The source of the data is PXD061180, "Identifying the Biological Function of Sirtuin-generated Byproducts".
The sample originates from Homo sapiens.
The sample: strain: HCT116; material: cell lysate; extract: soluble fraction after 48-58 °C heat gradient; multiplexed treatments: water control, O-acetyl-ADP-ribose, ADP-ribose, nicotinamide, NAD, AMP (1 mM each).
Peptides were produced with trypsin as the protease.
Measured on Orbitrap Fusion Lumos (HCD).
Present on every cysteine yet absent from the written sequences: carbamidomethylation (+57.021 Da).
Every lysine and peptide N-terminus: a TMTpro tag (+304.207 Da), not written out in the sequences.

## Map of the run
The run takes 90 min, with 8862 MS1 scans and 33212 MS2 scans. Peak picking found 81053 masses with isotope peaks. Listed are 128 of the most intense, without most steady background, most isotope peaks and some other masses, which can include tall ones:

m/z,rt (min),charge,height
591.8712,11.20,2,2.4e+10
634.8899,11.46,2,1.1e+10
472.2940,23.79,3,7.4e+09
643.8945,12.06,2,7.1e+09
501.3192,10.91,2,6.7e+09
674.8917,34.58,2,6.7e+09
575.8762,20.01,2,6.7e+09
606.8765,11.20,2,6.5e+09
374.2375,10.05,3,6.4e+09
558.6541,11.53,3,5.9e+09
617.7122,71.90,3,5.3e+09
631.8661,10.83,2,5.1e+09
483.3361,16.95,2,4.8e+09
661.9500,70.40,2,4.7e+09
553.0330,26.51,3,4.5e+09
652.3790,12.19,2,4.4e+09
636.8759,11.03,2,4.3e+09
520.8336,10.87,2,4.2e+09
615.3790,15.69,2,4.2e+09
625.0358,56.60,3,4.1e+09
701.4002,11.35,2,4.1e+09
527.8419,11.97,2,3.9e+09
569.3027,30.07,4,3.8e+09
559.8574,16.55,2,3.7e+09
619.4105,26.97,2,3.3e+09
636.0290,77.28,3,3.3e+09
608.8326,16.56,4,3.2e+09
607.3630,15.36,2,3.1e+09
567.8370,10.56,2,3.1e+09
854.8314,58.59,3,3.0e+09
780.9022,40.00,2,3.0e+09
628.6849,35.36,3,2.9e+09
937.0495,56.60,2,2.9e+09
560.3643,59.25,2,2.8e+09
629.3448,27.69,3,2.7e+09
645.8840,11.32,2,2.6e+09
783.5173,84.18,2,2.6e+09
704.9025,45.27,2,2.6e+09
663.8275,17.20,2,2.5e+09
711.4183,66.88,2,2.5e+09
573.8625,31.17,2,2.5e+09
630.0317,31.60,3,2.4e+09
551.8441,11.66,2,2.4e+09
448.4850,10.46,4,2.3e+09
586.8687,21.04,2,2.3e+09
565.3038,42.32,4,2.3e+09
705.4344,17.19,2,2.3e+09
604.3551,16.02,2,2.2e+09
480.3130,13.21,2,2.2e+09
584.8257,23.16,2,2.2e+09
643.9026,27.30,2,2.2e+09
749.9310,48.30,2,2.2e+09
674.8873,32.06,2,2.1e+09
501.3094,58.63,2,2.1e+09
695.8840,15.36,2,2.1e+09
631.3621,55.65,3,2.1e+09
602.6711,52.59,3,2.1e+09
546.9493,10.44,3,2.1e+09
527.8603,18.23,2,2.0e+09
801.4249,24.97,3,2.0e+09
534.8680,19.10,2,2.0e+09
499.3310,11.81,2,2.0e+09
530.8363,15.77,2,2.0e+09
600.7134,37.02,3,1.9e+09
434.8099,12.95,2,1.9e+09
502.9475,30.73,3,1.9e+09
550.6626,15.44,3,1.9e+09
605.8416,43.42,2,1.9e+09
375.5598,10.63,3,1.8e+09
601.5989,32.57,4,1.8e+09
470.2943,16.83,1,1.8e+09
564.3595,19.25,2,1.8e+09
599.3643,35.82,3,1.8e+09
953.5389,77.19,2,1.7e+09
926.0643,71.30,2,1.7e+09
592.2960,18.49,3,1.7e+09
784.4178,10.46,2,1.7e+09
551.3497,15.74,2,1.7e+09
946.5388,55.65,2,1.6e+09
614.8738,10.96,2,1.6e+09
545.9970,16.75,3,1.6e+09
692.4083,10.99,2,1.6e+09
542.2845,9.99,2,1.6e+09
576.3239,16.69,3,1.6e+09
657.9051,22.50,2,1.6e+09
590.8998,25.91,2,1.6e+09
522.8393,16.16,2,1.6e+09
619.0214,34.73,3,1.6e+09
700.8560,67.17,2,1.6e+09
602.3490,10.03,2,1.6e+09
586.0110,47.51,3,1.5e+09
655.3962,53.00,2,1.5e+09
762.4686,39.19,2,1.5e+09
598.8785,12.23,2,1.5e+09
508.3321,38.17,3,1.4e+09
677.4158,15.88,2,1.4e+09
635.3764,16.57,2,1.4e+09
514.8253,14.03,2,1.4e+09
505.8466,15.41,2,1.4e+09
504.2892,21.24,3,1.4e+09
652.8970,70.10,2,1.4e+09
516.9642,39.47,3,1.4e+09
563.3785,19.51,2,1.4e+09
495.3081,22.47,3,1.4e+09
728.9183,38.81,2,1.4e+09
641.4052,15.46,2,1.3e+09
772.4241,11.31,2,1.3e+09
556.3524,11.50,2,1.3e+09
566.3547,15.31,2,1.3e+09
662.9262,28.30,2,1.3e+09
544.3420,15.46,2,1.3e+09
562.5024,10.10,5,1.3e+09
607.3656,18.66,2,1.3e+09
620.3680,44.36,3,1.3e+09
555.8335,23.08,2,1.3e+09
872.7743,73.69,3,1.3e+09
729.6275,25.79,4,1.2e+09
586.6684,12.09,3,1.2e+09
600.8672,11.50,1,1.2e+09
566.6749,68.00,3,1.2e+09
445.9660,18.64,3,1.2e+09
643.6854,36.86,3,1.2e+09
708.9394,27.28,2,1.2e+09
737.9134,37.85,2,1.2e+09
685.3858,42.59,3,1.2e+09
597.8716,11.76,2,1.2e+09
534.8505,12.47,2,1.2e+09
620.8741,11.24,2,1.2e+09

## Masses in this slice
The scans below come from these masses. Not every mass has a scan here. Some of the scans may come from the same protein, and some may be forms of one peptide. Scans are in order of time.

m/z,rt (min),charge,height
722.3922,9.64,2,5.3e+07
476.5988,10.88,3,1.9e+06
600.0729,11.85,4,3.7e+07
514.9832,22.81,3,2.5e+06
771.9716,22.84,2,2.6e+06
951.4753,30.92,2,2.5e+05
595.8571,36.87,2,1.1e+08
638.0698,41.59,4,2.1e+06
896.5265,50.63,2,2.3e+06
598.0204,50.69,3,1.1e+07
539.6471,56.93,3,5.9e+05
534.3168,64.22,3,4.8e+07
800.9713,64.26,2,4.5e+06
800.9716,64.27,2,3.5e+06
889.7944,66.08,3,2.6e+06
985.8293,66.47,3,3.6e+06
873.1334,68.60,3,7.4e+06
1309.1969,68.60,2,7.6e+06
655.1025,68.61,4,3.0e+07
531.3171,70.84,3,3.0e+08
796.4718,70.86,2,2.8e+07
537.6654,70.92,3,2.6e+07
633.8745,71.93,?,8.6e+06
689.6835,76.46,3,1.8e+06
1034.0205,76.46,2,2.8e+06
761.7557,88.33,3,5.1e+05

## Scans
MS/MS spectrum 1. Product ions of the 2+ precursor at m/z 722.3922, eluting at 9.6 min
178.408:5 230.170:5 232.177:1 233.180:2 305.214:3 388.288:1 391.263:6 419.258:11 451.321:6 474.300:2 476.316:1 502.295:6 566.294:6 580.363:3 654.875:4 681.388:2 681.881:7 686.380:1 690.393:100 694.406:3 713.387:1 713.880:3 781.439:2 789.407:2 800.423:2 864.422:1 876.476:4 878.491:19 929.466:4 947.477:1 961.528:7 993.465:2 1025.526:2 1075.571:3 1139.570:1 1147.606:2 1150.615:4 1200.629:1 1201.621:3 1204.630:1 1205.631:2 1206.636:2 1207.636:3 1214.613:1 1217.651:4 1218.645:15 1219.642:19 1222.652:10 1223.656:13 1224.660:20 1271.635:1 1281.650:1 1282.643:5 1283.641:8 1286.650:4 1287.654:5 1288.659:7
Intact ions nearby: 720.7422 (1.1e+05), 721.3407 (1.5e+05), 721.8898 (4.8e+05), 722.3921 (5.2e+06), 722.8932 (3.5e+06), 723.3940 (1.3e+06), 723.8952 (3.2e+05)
Suggested sequence: NM(ox)PSNEK
Confidence: very high
Protein: Protein ERGIC-53 (LMAN1, P49257)
What each peak is: 305.214 intact tag, 391.263 a1, 419.258 b1, 451.321 y1, 502.295 b2-CH4SO, 566.294 b2, 580.363 y2, 686.380 b4-CH4SO, 690.393 parent-CH4SO++, 694.406 y3, 713.387 parent-H2O++, 713.880 parent-NH3++, 781.439 y4, 800.423 b5-CH4SO, 864.422 b5, 878.491 y5, 929.466 b6-CH4SO, 961.528 y6-CH4SO, 993.465 b6, 1025.526 y6

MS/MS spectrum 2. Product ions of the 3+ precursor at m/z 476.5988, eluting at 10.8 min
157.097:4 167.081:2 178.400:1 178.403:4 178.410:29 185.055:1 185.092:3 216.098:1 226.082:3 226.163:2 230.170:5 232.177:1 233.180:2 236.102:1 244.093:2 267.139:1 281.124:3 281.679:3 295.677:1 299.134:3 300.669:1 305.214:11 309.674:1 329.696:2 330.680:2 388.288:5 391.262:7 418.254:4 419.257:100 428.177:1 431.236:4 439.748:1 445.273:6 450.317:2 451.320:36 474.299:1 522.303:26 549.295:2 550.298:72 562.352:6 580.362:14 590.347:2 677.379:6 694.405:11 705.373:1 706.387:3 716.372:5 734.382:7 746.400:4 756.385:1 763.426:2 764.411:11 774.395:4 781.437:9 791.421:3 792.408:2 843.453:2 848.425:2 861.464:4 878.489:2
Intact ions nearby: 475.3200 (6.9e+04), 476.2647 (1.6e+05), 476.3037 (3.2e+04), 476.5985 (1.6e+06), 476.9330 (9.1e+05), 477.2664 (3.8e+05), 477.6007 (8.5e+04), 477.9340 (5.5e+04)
Compared with scan 1, this peptide measures about 16.00 Da lighter. The peaks in common include scan 1's b1, y1, y2, y3, y4 and y5. Shifted by that mass: that scan's b2 to 550.298, b5 to 848.425.
Suggested sequence: NMPSNEK
Confidence: very high
Protein: Protein ERGIC-53 (LMAN1, P49257)
What each peak is: 157.097 PS-CO internal, 167.081 PS-H2O internal, 185.092 PS internal, 216.098 NE-CO internal, 226.082 NE-H2O internal, 226.163 y1++, 244.093 NE internal, 281.124 PSN-H2O internal, 281.679 y2-H2O++, 299.134 PSN internal, 305.214 intact tag, 391.262 a1, 419.257 b1, 428.177 PSNE internal, 431.236 y5-NH3++, 439.748 y5++, 451.320 y1, 522.303 a2, 550.298 b2, 562.352 y2-H2O, 580.362 y2, 677.379 y3-NH3, 694.405 y3, 706.387 a4, 716.372 b4-H2O, 734.382 b4, 763.426 y4-H2O, 764.411 y4-NH3, 781.437 y4, 848.425 b5, 861.464 y5-NH3, 878.489 y5

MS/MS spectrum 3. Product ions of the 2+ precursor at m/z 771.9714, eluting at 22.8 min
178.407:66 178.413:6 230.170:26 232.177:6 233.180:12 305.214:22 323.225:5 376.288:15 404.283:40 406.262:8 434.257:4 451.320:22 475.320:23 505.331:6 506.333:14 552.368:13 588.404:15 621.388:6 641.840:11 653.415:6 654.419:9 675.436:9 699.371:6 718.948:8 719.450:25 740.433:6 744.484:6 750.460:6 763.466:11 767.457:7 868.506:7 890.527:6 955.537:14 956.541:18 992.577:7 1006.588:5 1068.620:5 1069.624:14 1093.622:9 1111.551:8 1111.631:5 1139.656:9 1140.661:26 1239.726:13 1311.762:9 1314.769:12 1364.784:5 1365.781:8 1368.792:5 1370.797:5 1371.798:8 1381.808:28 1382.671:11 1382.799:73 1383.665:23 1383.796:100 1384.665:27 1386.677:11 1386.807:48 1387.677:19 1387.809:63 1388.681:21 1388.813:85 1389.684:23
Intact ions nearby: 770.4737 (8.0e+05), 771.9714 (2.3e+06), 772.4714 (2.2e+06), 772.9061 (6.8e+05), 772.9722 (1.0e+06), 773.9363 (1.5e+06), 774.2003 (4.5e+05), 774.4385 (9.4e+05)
Suggested sequence: VALSTNTTK
Confidence: very high
Protein: Glucose-6-phosphate isomerase (GPI, P06744)
What each peak is: 305.214 intact tag, 376.288 a1, 404.283 b1, 451.320 y1, 475.320 b2, 552.368 y2, 588.404 b3, 653.415 y3, 675.436 b4, 767.457 y4, 868.506 y5, 890.527 b6, 955.537 y6, 1068.620 y7, 1139.656 y8

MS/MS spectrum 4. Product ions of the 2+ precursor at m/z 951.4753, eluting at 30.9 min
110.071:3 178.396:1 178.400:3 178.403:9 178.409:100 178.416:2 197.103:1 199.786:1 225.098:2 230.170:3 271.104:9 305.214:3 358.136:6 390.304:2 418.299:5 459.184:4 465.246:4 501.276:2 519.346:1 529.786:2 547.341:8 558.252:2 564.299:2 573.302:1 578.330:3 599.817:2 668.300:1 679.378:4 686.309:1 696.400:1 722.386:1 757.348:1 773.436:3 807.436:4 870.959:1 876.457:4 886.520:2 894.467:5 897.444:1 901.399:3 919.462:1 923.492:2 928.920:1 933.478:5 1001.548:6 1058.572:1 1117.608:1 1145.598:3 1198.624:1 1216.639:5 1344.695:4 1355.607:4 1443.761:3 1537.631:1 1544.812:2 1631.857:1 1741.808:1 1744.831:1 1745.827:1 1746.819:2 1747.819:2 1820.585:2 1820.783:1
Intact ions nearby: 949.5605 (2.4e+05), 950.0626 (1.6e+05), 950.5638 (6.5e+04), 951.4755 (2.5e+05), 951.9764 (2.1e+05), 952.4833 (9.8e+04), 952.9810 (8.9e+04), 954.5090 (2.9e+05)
Suggested sequence: IEPELDGSAQVTSHD
Confidence: very high
Protein: Glucose-6-phosphate isomerase (GPI, P06744)
What each peak is: 110.071 imm(H), 271.104 y2, 305.214 intact tag, 358.136 y3, 390.304 a1, 418.299 b1, 459.184 y4, 519.346 a2, 547.341 b2, 558.252 y5, 668.300 y6-H2O, 686.309 y6, 757.348 y7, 773.436 b4, 886.520 b5, 901.399 y9, 1001.548 b6, 1058.572 b7, 1117.608 a8, 1145.598 b8, 1198.624 b9-H2O, 1216.639 b9, 1344.695 b10, 1355.607 y13, 1443.761 b11, 1544.812 b12, 1631.857 b13

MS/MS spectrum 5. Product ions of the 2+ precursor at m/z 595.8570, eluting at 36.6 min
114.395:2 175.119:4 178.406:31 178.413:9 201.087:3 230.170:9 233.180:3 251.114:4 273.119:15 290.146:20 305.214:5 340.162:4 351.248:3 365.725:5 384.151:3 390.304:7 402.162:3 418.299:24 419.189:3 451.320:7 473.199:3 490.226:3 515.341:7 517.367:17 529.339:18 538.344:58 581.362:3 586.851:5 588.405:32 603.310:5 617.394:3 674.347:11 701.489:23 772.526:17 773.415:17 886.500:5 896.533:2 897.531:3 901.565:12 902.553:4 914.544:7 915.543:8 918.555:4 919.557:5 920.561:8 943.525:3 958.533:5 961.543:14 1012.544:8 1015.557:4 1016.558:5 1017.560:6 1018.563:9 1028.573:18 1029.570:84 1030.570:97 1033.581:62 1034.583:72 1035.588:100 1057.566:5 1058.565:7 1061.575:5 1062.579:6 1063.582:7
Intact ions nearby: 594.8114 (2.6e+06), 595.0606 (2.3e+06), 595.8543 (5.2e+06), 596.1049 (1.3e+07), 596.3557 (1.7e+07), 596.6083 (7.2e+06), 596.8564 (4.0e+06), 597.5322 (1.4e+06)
Suggested sequence: LVALAERD
Confidence: very high
Protein: Proteasome subunit alpha type-6 (PSMA6, P60900)
What each peak is: 273.119 y2-NH3, 290.146 y2, 305.214 intact tag, 390.304 a1, 402.162 y3-NH3, 418.299 b1, 419.189 y3, 473.199 y4-NH3, 490.226 y4, 517.367 b2, 529.339 b7++, 586.851 parent-H2O++, 588.405 b3, 603.310 y5, 674.347 y6, 701.489 b4, 772.526 b5, 773.415 y7, 901.565 b6

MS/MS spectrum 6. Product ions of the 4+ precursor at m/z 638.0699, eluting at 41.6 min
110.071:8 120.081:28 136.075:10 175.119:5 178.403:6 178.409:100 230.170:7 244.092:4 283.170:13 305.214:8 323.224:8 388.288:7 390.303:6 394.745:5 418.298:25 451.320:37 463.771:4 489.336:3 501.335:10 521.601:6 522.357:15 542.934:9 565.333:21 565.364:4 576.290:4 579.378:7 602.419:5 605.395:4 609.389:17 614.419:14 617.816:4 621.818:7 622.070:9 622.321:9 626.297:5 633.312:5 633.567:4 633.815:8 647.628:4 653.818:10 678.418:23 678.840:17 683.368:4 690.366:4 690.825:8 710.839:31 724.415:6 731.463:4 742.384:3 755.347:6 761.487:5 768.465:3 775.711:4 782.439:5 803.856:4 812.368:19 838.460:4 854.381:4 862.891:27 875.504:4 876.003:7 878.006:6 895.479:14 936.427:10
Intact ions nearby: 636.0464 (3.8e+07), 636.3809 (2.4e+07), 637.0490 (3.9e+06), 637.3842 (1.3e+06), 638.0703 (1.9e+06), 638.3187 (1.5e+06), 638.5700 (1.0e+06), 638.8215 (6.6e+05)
Suggested sequence: IM(ox)LFTNEDNPHGNDSAK + a sodium ion in place of a proton (+21.982 Da) (site open)
Confidence: high
Protein: X-ray repair cross-complementing protein 6 (XRCC6, P12956)
What each peak is: 110.071 imm(H), 120.081 imm(F), 244.092 NE internal, 305.214 intact tag, 390.303 a1, 418.298 b1, 451.320 y1, 501.335 b2-CH4SO, 522.357 y2, 565.333 b2, 609.389 y3, 614.419 b3-CH4SO, 622.070 parent-CH4SO++++, 622.321 y9++, 633.567 parent-H2O++++, 633.815 parent-NH3++++, 678.418 b3, 690.825 y10++, 724.415 y4, 755.347 y11++, 761.487 b4-CH4SO, 803.856 y12-NH3++, 812.368 y12++, 838.460 y5, 854.381 y13-NH3++, 862.891 y13++, 895.479 y6, 936.427 y14++

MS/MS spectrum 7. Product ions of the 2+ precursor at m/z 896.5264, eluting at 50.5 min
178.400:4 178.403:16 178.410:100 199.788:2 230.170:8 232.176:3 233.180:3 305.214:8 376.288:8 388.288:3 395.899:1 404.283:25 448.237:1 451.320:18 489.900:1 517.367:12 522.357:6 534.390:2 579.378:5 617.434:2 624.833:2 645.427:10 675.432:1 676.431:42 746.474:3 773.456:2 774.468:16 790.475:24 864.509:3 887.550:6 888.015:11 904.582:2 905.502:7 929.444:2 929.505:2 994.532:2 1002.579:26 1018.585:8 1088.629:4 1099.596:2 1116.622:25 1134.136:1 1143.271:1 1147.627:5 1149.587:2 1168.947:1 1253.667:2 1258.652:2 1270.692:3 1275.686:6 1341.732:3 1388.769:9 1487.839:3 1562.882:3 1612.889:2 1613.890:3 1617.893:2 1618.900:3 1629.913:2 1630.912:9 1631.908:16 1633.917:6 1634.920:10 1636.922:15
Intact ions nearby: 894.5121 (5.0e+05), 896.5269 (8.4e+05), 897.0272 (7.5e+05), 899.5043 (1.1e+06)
Suggested sequence: VLQELDNPGAK
Confidence: very high
Protein: X-ray repair cross-complementing protein 6 (XRCC6, P12956)
What each peak is: 305.214 intact tag, 376.288 a1, 404.283 b1, 451.320 y1, 517.367 b2, 522.357 y2, 579.378 y3, 617.434 a3, 645.427 b3, 676.431 y4, 746.474 a4, 774.468 b4, 790.475 y5, 887.550 b5, 888.015 parent-NH3++, 905.502 y6, 1002.579 b6, 1018.585 y7, 1088.629 a7, 1099.596 b7-NH3, 1116.622 b7, 1147.627 y8, 1253.667 b9-NH3, 1258.652 y9-NH3, 1270.692 b9, 1275.686 y9, 1341.732 b10, 1388.769 y10

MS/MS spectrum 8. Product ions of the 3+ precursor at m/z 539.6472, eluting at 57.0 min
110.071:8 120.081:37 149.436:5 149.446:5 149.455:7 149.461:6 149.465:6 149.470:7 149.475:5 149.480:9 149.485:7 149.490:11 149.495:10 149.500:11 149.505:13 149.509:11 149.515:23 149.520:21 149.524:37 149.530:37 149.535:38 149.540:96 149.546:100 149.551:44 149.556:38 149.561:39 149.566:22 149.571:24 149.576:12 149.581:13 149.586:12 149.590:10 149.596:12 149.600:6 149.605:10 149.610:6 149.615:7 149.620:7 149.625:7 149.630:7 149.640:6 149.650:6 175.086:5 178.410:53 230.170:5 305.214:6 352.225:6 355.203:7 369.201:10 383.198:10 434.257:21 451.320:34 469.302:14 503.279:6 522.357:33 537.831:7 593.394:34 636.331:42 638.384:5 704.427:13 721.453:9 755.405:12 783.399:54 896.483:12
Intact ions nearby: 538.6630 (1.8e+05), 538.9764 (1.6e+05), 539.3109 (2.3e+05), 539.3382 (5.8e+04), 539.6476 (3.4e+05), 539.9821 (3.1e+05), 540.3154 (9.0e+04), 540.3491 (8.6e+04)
Suggested sequence: EW(ox)FLQAAK
Confidence: high
Protein: Glucose-6-phosphate isomerase (GPI, P06744)
What each peak is: 120.081 imm(F), 305.214 intact tag, 434.257 b1, 451.320 y1, 522.357 y2, 593.394 y3, 636.331 b2, 704.427 y4-NH3, 721.453 y4, 755.405 a3, 783.399 b3, 896.483 b4

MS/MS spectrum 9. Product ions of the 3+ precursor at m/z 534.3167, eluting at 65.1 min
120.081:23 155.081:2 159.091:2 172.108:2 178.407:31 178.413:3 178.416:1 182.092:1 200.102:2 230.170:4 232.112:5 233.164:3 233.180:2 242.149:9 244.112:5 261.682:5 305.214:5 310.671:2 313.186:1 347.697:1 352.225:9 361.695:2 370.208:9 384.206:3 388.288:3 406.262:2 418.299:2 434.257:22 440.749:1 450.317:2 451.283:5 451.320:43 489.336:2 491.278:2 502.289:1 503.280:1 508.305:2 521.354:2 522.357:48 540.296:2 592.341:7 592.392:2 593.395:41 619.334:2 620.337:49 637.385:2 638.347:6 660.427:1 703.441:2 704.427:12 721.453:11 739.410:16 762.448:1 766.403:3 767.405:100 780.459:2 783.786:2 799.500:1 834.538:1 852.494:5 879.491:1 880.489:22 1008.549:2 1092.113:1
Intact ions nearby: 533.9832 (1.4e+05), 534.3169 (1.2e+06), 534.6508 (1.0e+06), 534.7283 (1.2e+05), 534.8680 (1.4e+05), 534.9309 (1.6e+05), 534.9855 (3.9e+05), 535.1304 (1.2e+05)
Compared with scan 8, this peptide measures about 15.99 Da lighter. Recurring here: that scan's b1, y1, y2, y3 and y4. Moved by the same mass: that scan's b2 to 620.337, b3 to 767.405, b4 to 880.489.
Suggested sequence: EWFLQAAK
Confidence: very high
Protein: Glucose-6-phosphate isomerase (GPI, P06744)
What each peak is: 120.081 imm(F), 159.091 imm(W), 172.108 QA-CO internal, 200.102 QA internal, 242.149 LQ internal, 261.682 y2++, 305.214 intact tag, 313.186 LQA internal, 406.262 a1, 434.257 b1, 451.320 y1, 522.357 y2, 592.341 a2, 593.395 y3, 620.337 b2, 703.441 y4-H2O, 704.427 y4-NH3, 721.453 y4, 739.410 a3, 767.405 b3, 834.538 y5, 852.494 a4, 880.489 b4, 1008.549 b5

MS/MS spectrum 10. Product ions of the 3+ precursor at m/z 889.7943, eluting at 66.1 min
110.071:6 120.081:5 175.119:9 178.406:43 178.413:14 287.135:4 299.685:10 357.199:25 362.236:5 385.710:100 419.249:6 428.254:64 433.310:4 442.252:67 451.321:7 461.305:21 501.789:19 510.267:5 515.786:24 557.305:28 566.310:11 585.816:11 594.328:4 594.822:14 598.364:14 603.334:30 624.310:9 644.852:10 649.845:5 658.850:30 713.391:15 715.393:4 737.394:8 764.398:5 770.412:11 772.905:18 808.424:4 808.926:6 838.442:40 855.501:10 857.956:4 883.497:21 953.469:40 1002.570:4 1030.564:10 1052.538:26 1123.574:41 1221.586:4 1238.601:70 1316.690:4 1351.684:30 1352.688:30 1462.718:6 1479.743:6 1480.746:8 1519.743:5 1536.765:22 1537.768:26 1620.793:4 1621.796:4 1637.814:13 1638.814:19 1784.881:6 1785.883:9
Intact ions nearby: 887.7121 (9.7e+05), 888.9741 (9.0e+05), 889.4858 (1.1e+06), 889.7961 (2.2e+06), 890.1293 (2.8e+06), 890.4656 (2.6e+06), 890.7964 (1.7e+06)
Suggested sequence: GVHDGLFTGQIDAVDTLNATYR
Confidence: very high
Protein: Protein lin-9 homolog (LIN9, Q5TKA1)
What each peak is: 110.071 imm(H), 120.081 imm(F), 175.119 y1, 287.135 TGQ internal, 299.685 b3++, 357.199 b4++, 362.236 b1, 385.710 b5++, 433.310 a2, 442.252 b6++, 461.305 b2, 510.267 y4, 515.786 b7++, 557.305 b8-H2O++, 566.310 b8++, 585.816 b9-H2O++, 594.822 b9++, 598.364 b3, 624.310 y5, 649.845 b10-H2O++, 658.850 b10++, 713.391 b4, 715.393 b11++, 737.394 y6, 764.398 b12-NH3++, 770.412 b5, 772.905 b12++, 808.424 b13++, 808.926 b13++ iso1, 838.442 y7, 855.501 a6, 857.956 b14++, 883.497 b6, 953.469 y8, 1002.570 a7, 1030.564 b7, 1052.538 y9, 1123.574 y10, 1238.601 y11, 1316.690 b10, 1351.684 y12, 1352.688 y12 iso1, 1462.718 y13-NH3, 1479.743 y13, 1480.746 y13 iso1, 1519.743 y14-NH3, 1536.765 y14, 1537.768 y14 iso1, 1620.793 y15-NH3, 1621.796 y15-NH3 iso1, 1637.814 y15, 1638.814 y15 iso1, 1784.881 y16, 1785.883 y16 iso1

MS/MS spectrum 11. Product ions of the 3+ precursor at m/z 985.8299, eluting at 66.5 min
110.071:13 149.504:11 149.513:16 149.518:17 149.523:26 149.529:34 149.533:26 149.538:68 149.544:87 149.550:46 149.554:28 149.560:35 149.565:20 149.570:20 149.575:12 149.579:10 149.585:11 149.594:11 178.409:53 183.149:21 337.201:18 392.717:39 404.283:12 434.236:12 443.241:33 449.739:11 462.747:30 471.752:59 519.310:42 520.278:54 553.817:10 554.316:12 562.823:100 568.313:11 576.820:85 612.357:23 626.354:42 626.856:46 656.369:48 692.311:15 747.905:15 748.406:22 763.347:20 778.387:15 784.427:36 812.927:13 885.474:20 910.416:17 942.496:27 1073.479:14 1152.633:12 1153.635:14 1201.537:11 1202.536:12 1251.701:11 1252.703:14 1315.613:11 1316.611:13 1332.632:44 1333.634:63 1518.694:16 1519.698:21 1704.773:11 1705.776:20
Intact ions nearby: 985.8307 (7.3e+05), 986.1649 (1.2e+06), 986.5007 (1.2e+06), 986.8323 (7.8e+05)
Suggested sequence: VDHQTGPIVWGEPGTNGQHAFYQL
Confidence: very high
Protein: Glucose-6-phosphate isomerase (GPI, P06744)
What each peak is: 110.071 imm(H), 392.717 b4++, 404.283 b1, 434.236 b5-H2O++, 443.241 b5++, 462.747 b6-H2O++, 471.752 b6++, 519.310 b2, 520.278 b7++, 576.820 b8++, 626.354 b9++, 626.856 b9++ iso1, 656.369 b3, 747.905 b11++, 748.406 b11++ iso1, 778.387 y6, 784.427 b4, 885.474 b5, 942.496 b6, 1152.633 b8, 1153.635 b8 iso1, 1251.701 b9, 1252.703 b9 iso1, 1315.613 y12-NH3, 1316.611 y12-NH3 iso1, 1332.632 y12, 1333.634 y12 iso1, 1518.694 y14, 1519.698 y14 iso1, 1704.773 y15, 1705.776 y15 iso1

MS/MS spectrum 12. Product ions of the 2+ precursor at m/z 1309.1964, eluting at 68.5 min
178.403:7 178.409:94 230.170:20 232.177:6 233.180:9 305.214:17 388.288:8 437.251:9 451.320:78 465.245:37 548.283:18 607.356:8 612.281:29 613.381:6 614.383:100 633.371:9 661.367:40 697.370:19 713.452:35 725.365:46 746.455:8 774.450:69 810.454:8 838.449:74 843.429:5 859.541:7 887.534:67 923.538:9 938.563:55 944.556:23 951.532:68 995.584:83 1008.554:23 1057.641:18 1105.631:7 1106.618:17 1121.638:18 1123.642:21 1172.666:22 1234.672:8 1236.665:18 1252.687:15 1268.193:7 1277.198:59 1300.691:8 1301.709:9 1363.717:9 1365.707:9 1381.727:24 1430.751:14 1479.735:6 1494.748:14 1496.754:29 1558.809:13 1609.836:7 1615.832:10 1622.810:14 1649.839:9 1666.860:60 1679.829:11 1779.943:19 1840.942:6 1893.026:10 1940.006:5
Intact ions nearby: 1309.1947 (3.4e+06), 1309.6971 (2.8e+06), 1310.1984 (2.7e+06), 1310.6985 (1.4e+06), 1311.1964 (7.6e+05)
Suggested sequence: CM(ox)ILIGIDEEQGPQVYK
Confidence: very high
Protein: Proteasome subunit alpha type-6 (PSMA6, P60900)
What each peak is: 305.214 intact tag, 437.251 a1, 451.320 y1, 465.245 b1, 548.283 b2-CH4SO, 612.281 b2, 614.383 y2, 661.367 b3-CH4SO, 697.370 a3, 713.452 y3, 725.365 b3, 774.450 b4-CH4SO, 810.454 a4, 838.449 b4, 887.534 b5-CH4SO, 923.538 a5, 938.563 y5, 944.556 b6-CH4SO, 951.532 b5, 995.584 y6, 1008.554 b6, 1057.641 b7-CH4SO, 1106.618 y7-NH3, 1121.638 b7, 1123.642 y7, 1172.666 b8-CH4SO, 1234.672 y8-H2O, 1236.665 b8, 1252.687 y8, 1277.198 parent-CH4SO++, 1300.691 parent-NH3++, 1301.709 b9-CH4SO, 1363.717 y9-H2O, 1365.707 b9, 1381.727 y9, 1430.751 b10-CH4SO, 1479.735 y10-NH3, 1494.748 b10, 1496.754 y10, 1558.809 b11-CH4SO, 1609.836 y11, 1615.832 b12-CH4SO, 1622.810 b11, 1649.839 y12-NH3, 1666.860 y12, 1679.829 b12, 1779.943 y13, 1840.942 b14-CH4SO, 1893.026 y14, 1940.006 b15-CH4SO

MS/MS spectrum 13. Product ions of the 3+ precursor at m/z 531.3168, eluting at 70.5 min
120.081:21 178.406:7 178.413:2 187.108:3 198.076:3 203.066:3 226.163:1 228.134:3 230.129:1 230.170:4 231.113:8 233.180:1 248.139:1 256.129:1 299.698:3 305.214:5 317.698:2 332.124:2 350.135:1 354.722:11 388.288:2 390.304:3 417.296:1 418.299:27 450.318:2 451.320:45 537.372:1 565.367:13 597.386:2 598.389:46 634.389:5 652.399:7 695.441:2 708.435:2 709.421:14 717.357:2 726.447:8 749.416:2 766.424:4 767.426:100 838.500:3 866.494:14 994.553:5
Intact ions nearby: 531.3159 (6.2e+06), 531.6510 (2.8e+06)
Suggested sequence: LFSDVQFK
Confidence: very high
Protein: X-ray repair cross-complementing protein 6 (XRCC6, P12956)
What each peak is: 120.081 imm(F), 203.066 SD internal, 226.163 y1++, 228.134 VQ internal, 299.698 y2++, 305.214 intact tag, 332.124 FSD-H2O internal, 350.135 FSD internal, 390.304 a1, 418.299 b1, 451.320 y1, 537.372 a2, 565.367 b2, 598.389 y2, 634.389 b3-H2O, 652.399 b3, 708.435 y3-H2O, 709.421 y3-NH3, 726.447 y3, 749.416 b4-H2O, 767.426 b4, 838.500 a5, 866.494 b5, 994.553 b6

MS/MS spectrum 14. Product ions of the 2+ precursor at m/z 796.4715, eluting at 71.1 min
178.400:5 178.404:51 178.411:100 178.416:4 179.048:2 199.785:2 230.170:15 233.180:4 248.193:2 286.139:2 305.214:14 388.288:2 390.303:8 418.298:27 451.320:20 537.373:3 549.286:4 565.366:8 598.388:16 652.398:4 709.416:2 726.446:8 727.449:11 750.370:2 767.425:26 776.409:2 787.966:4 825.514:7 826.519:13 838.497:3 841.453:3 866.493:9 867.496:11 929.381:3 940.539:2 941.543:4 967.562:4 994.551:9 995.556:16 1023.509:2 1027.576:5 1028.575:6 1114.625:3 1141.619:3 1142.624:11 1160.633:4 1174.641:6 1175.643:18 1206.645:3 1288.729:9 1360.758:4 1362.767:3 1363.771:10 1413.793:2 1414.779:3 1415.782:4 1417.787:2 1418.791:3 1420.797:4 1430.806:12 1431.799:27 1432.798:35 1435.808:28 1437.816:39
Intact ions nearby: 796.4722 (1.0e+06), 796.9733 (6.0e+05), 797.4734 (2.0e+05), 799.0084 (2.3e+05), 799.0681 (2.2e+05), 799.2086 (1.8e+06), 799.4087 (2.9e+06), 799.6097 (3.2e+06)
The same neutral mass as scan 13, in a different charge state. The peaks in common include that scan's b2, b3, b4, b5, b6, y1, y2 and y3.
Suggested sequence: LFSDVQFK
Confidence: very high
Protein: X-ray repair cross-complementing protein 6 (XRCC6, P12956)
What each peak is: 305.214 intact tag, 390.303 a1, 418.298 b1, 451.320 y1, 537.373 a2, 565.366 b2, 598.388 y2, 652.398 b3, 709.416 y3-NH3, 726.446 y3, 767.425 b4, 825.514 y4, 838.497 a5, 866.493 b5, 940.539 y5, 994.551 b6, 1027.576 y6, 1141.619 b7, 1174.641 y7

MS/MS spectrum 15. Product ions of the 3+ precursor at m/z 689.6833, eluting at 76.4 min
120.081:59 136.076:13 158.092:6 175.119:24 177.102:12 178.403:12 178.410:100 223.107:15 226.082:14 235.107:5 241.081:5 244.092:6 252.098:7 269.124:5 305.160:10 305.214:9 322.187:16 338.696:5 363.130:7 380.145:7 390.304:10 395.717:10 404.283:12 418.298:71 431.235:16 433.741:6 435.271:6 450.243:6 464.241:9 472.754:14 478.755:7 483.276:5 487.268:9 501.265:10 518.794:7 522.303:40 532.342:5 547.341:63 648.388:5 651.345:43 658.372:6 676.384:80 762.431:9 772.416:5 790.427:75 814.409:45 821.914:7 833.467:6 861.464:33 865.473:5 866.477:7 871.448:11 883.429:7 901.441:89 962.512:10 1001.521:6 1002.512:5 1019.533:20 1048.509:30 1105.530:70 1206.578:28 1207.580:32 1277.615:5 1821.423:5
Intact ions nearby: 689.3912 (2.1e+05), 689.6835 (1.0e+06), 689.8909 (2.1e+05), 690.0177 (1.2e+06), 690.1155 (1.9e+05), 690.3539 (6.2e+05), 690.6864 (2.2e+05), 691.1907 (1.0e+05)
Suggested sequence: IEENATGFSYESLFR
Confidence: very high
Protein: MIT domain-containing protein 1 (MITD1, Q8WV92)
What each peak is: 120.081 imm(F), 136.076 imm(Y), 158.092 y1-NH3, 175.119 y1, 226.082 EN-H2O internal, 235.107 FS internal, 244.092 EN internal, 305.160 y2-NH3, 305.214 intact tag, 322.187 y2, 380.145 SYE internal, 390.304 a1, 418.298 b1, 435.271 y3, 522.303 y4, 547.341 b2, 648.388 a3, 651.345 y5, 658.372 b3-H2O, 676.384 b3, 762.431 a4, 772.416 b4-H2O, 790.427 b4, 814.409 y6, 833.467 a5, 861.464 b5, 883.429 y7-H2O, 901.441 y7, 962.512 b6, 1001.521 b7-H2O, 1002.512 b7-NH3, 1019.533 b7, 1048.509 y8, 1105.530 y9, 1206.578 y10, 1207.580 y10 iso1, 1277.615 y11

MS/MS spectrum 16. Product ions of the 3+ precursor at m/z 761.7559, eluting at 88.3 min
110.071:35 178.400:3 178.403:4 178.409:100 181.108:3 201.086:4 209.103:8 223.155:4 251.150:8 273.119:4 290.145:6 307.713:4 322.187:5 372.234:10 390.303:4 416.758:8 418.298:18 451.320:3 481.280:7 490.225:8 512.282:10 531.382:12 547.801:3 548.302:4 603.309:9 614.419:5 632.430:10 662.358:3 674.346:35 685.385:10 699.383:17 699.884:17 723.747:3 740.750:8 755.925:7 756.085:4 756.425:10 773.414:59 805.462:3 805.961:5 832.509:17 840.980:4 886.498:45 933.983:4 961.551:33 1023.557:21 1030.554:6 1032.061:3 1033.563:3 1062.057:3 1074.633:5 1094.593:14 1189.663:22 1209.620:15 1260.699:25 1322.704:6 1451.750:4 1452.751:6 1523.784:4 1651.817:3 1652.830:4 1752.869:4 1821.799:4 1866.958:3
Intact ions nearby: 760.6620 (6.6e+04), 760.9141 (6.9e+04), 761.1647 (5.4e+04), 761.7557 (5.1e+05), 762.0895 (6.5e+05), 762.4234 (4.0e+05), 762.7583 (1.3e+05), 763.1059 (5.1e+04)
Against scan 5, this peptide measures about 1092.55 Da heavier. Recurring here: scan 5's b1, y2, y4, y5, y6 and y7.
Suggested sequence: ILTEAEIDAHLVALAERD
Confidence: very high
Protein: Proteasome subunit alpha type-6 (PSMA6, P60900)
What each peak is: 110.071 imm(H), 181.108 AH-CO internal, 201.086 EA internal, 209.103 AH internal, 223.155 HL-CO internal, 251.150 HL internal, 273.119 y2-NH3, 290.145 y2, 322.187 AHL internal, 390.303 a1, 418.298 b1, 490.225 y4, 512.282 y9++, 531.382 b2, 547.801 y10++, 548.302 y10++ iso1, 603.309 y5, 614.419 b3-H2O, 632.430 b3, 674.346 y6, 699.383 b10++, 699.884 b10++ iso1, 755.925 b11++, 756.085 parent-NH3+++, 756.425 parent-NH3+++ iso1, 773.414 y7, 805.462 b12++, 805.961 b12++ iso1, 832.509 b5, 840.980 b13++, 886.498 y8, 961.551 b6, 1023.557 y9, 1074.633 b7, 1094.593 y10, 1189.663 b8, 1209.620 y11, 1260.699 b9, 1322.704 y12, 1451.750 y13, 1452.751 y13 iso1, 1651.817 y15, 1652.830 y15 iso1, 1752.869 y16

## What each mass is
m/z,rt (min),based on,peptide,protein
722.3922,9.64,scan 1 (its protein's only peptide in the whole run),NM(ox)PSNEK,LMAN1 (rests on one peptide)
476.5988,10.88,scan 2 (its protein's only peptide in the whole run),NMPSNEK,LMAN1 (rests on one peptide)
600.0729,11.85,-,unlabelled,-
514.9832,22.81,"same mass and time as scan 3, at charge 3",VALSTNTTK,GPI
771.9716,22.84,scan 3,VALSTNTTK,GPI
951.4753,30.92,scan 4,IEPELDGSAQVTSHD,GPI
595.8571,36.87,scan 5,LVALAERD,PSMA6
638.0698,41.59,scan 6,"IM(ox)LFTNEDNPHGNDSAK, carrying a sodium ion in place of a proton (+21.982 Da) at an undetermined site",XRCC6
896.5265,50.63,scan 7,VLQELDNPGAK,XRCC6
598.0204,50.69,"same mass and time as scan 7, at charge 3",VLQELDNPGAK,XRCC6
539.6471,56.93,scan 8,EW(ox)FLQAAK,GPI
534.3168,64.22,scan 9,EWFLQAAK,GPI
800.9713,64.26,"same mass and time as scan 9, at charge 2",EWFLQAAK,GPI
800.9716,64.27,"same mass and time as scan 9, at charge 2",EWFLQAAK,GPI
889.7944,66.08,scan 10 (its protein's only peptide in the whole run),GVHDGLFTGQIDAVDTLNATYR,LIN9 (rests on one peptide)
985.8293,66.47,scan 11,VDHQTGPIVWGEPGTNGQHAFYQL,GPI
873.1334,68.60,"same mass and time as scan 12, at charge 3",CM(ox)ILIGIDEEQGPQVYK,PSMA6
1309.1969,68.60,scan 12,CM(ox)ILIGIDEEQGPQVYK,PSMA6
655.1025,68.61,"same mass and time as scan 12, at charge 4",CM(ox)ILIGIDEEQGPQVYK,PSMA6
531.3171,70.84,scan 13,LFSDVQFK,XRCC6
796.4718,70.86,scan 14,LFSDVQFK,XRCC6
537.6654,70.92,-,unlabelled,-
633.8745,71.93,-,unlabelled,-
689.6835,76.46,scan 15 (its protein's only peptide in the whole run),IEENATGFSYESLFR,MITD1 (rests on one peptide)
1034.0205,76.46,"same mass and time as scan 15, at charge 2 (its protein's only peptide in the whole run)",IEENATGFSYESLFR,MITD1 (rests on one peptide)
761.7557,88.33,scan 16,ILTEAEIDAHLVALAERD,PSMA6

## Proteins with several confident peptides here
- Scans 3, 4, 8, 9 and 11: 4 peptides of Glucose-6-phosphate isomerase (GPI, P06744). These scans cover residues 227-234, 244-252, 371-394 and 525-539 of its 558 residues.
- Scans 5, 12 and 16: 3 peptides of Proteasome subunit alpha type-6 (PSMA6, P60900). These scans cover residues 137-153 and 229-246 of its 246 residues.
- Scans 6, 7, 13 and 14: 3 peptides of X-ray repair cross-complementing protein 6 (XRCC6, P12956). These scans cover residues 104-114, 153-160 and 166-182 of its 609 residues.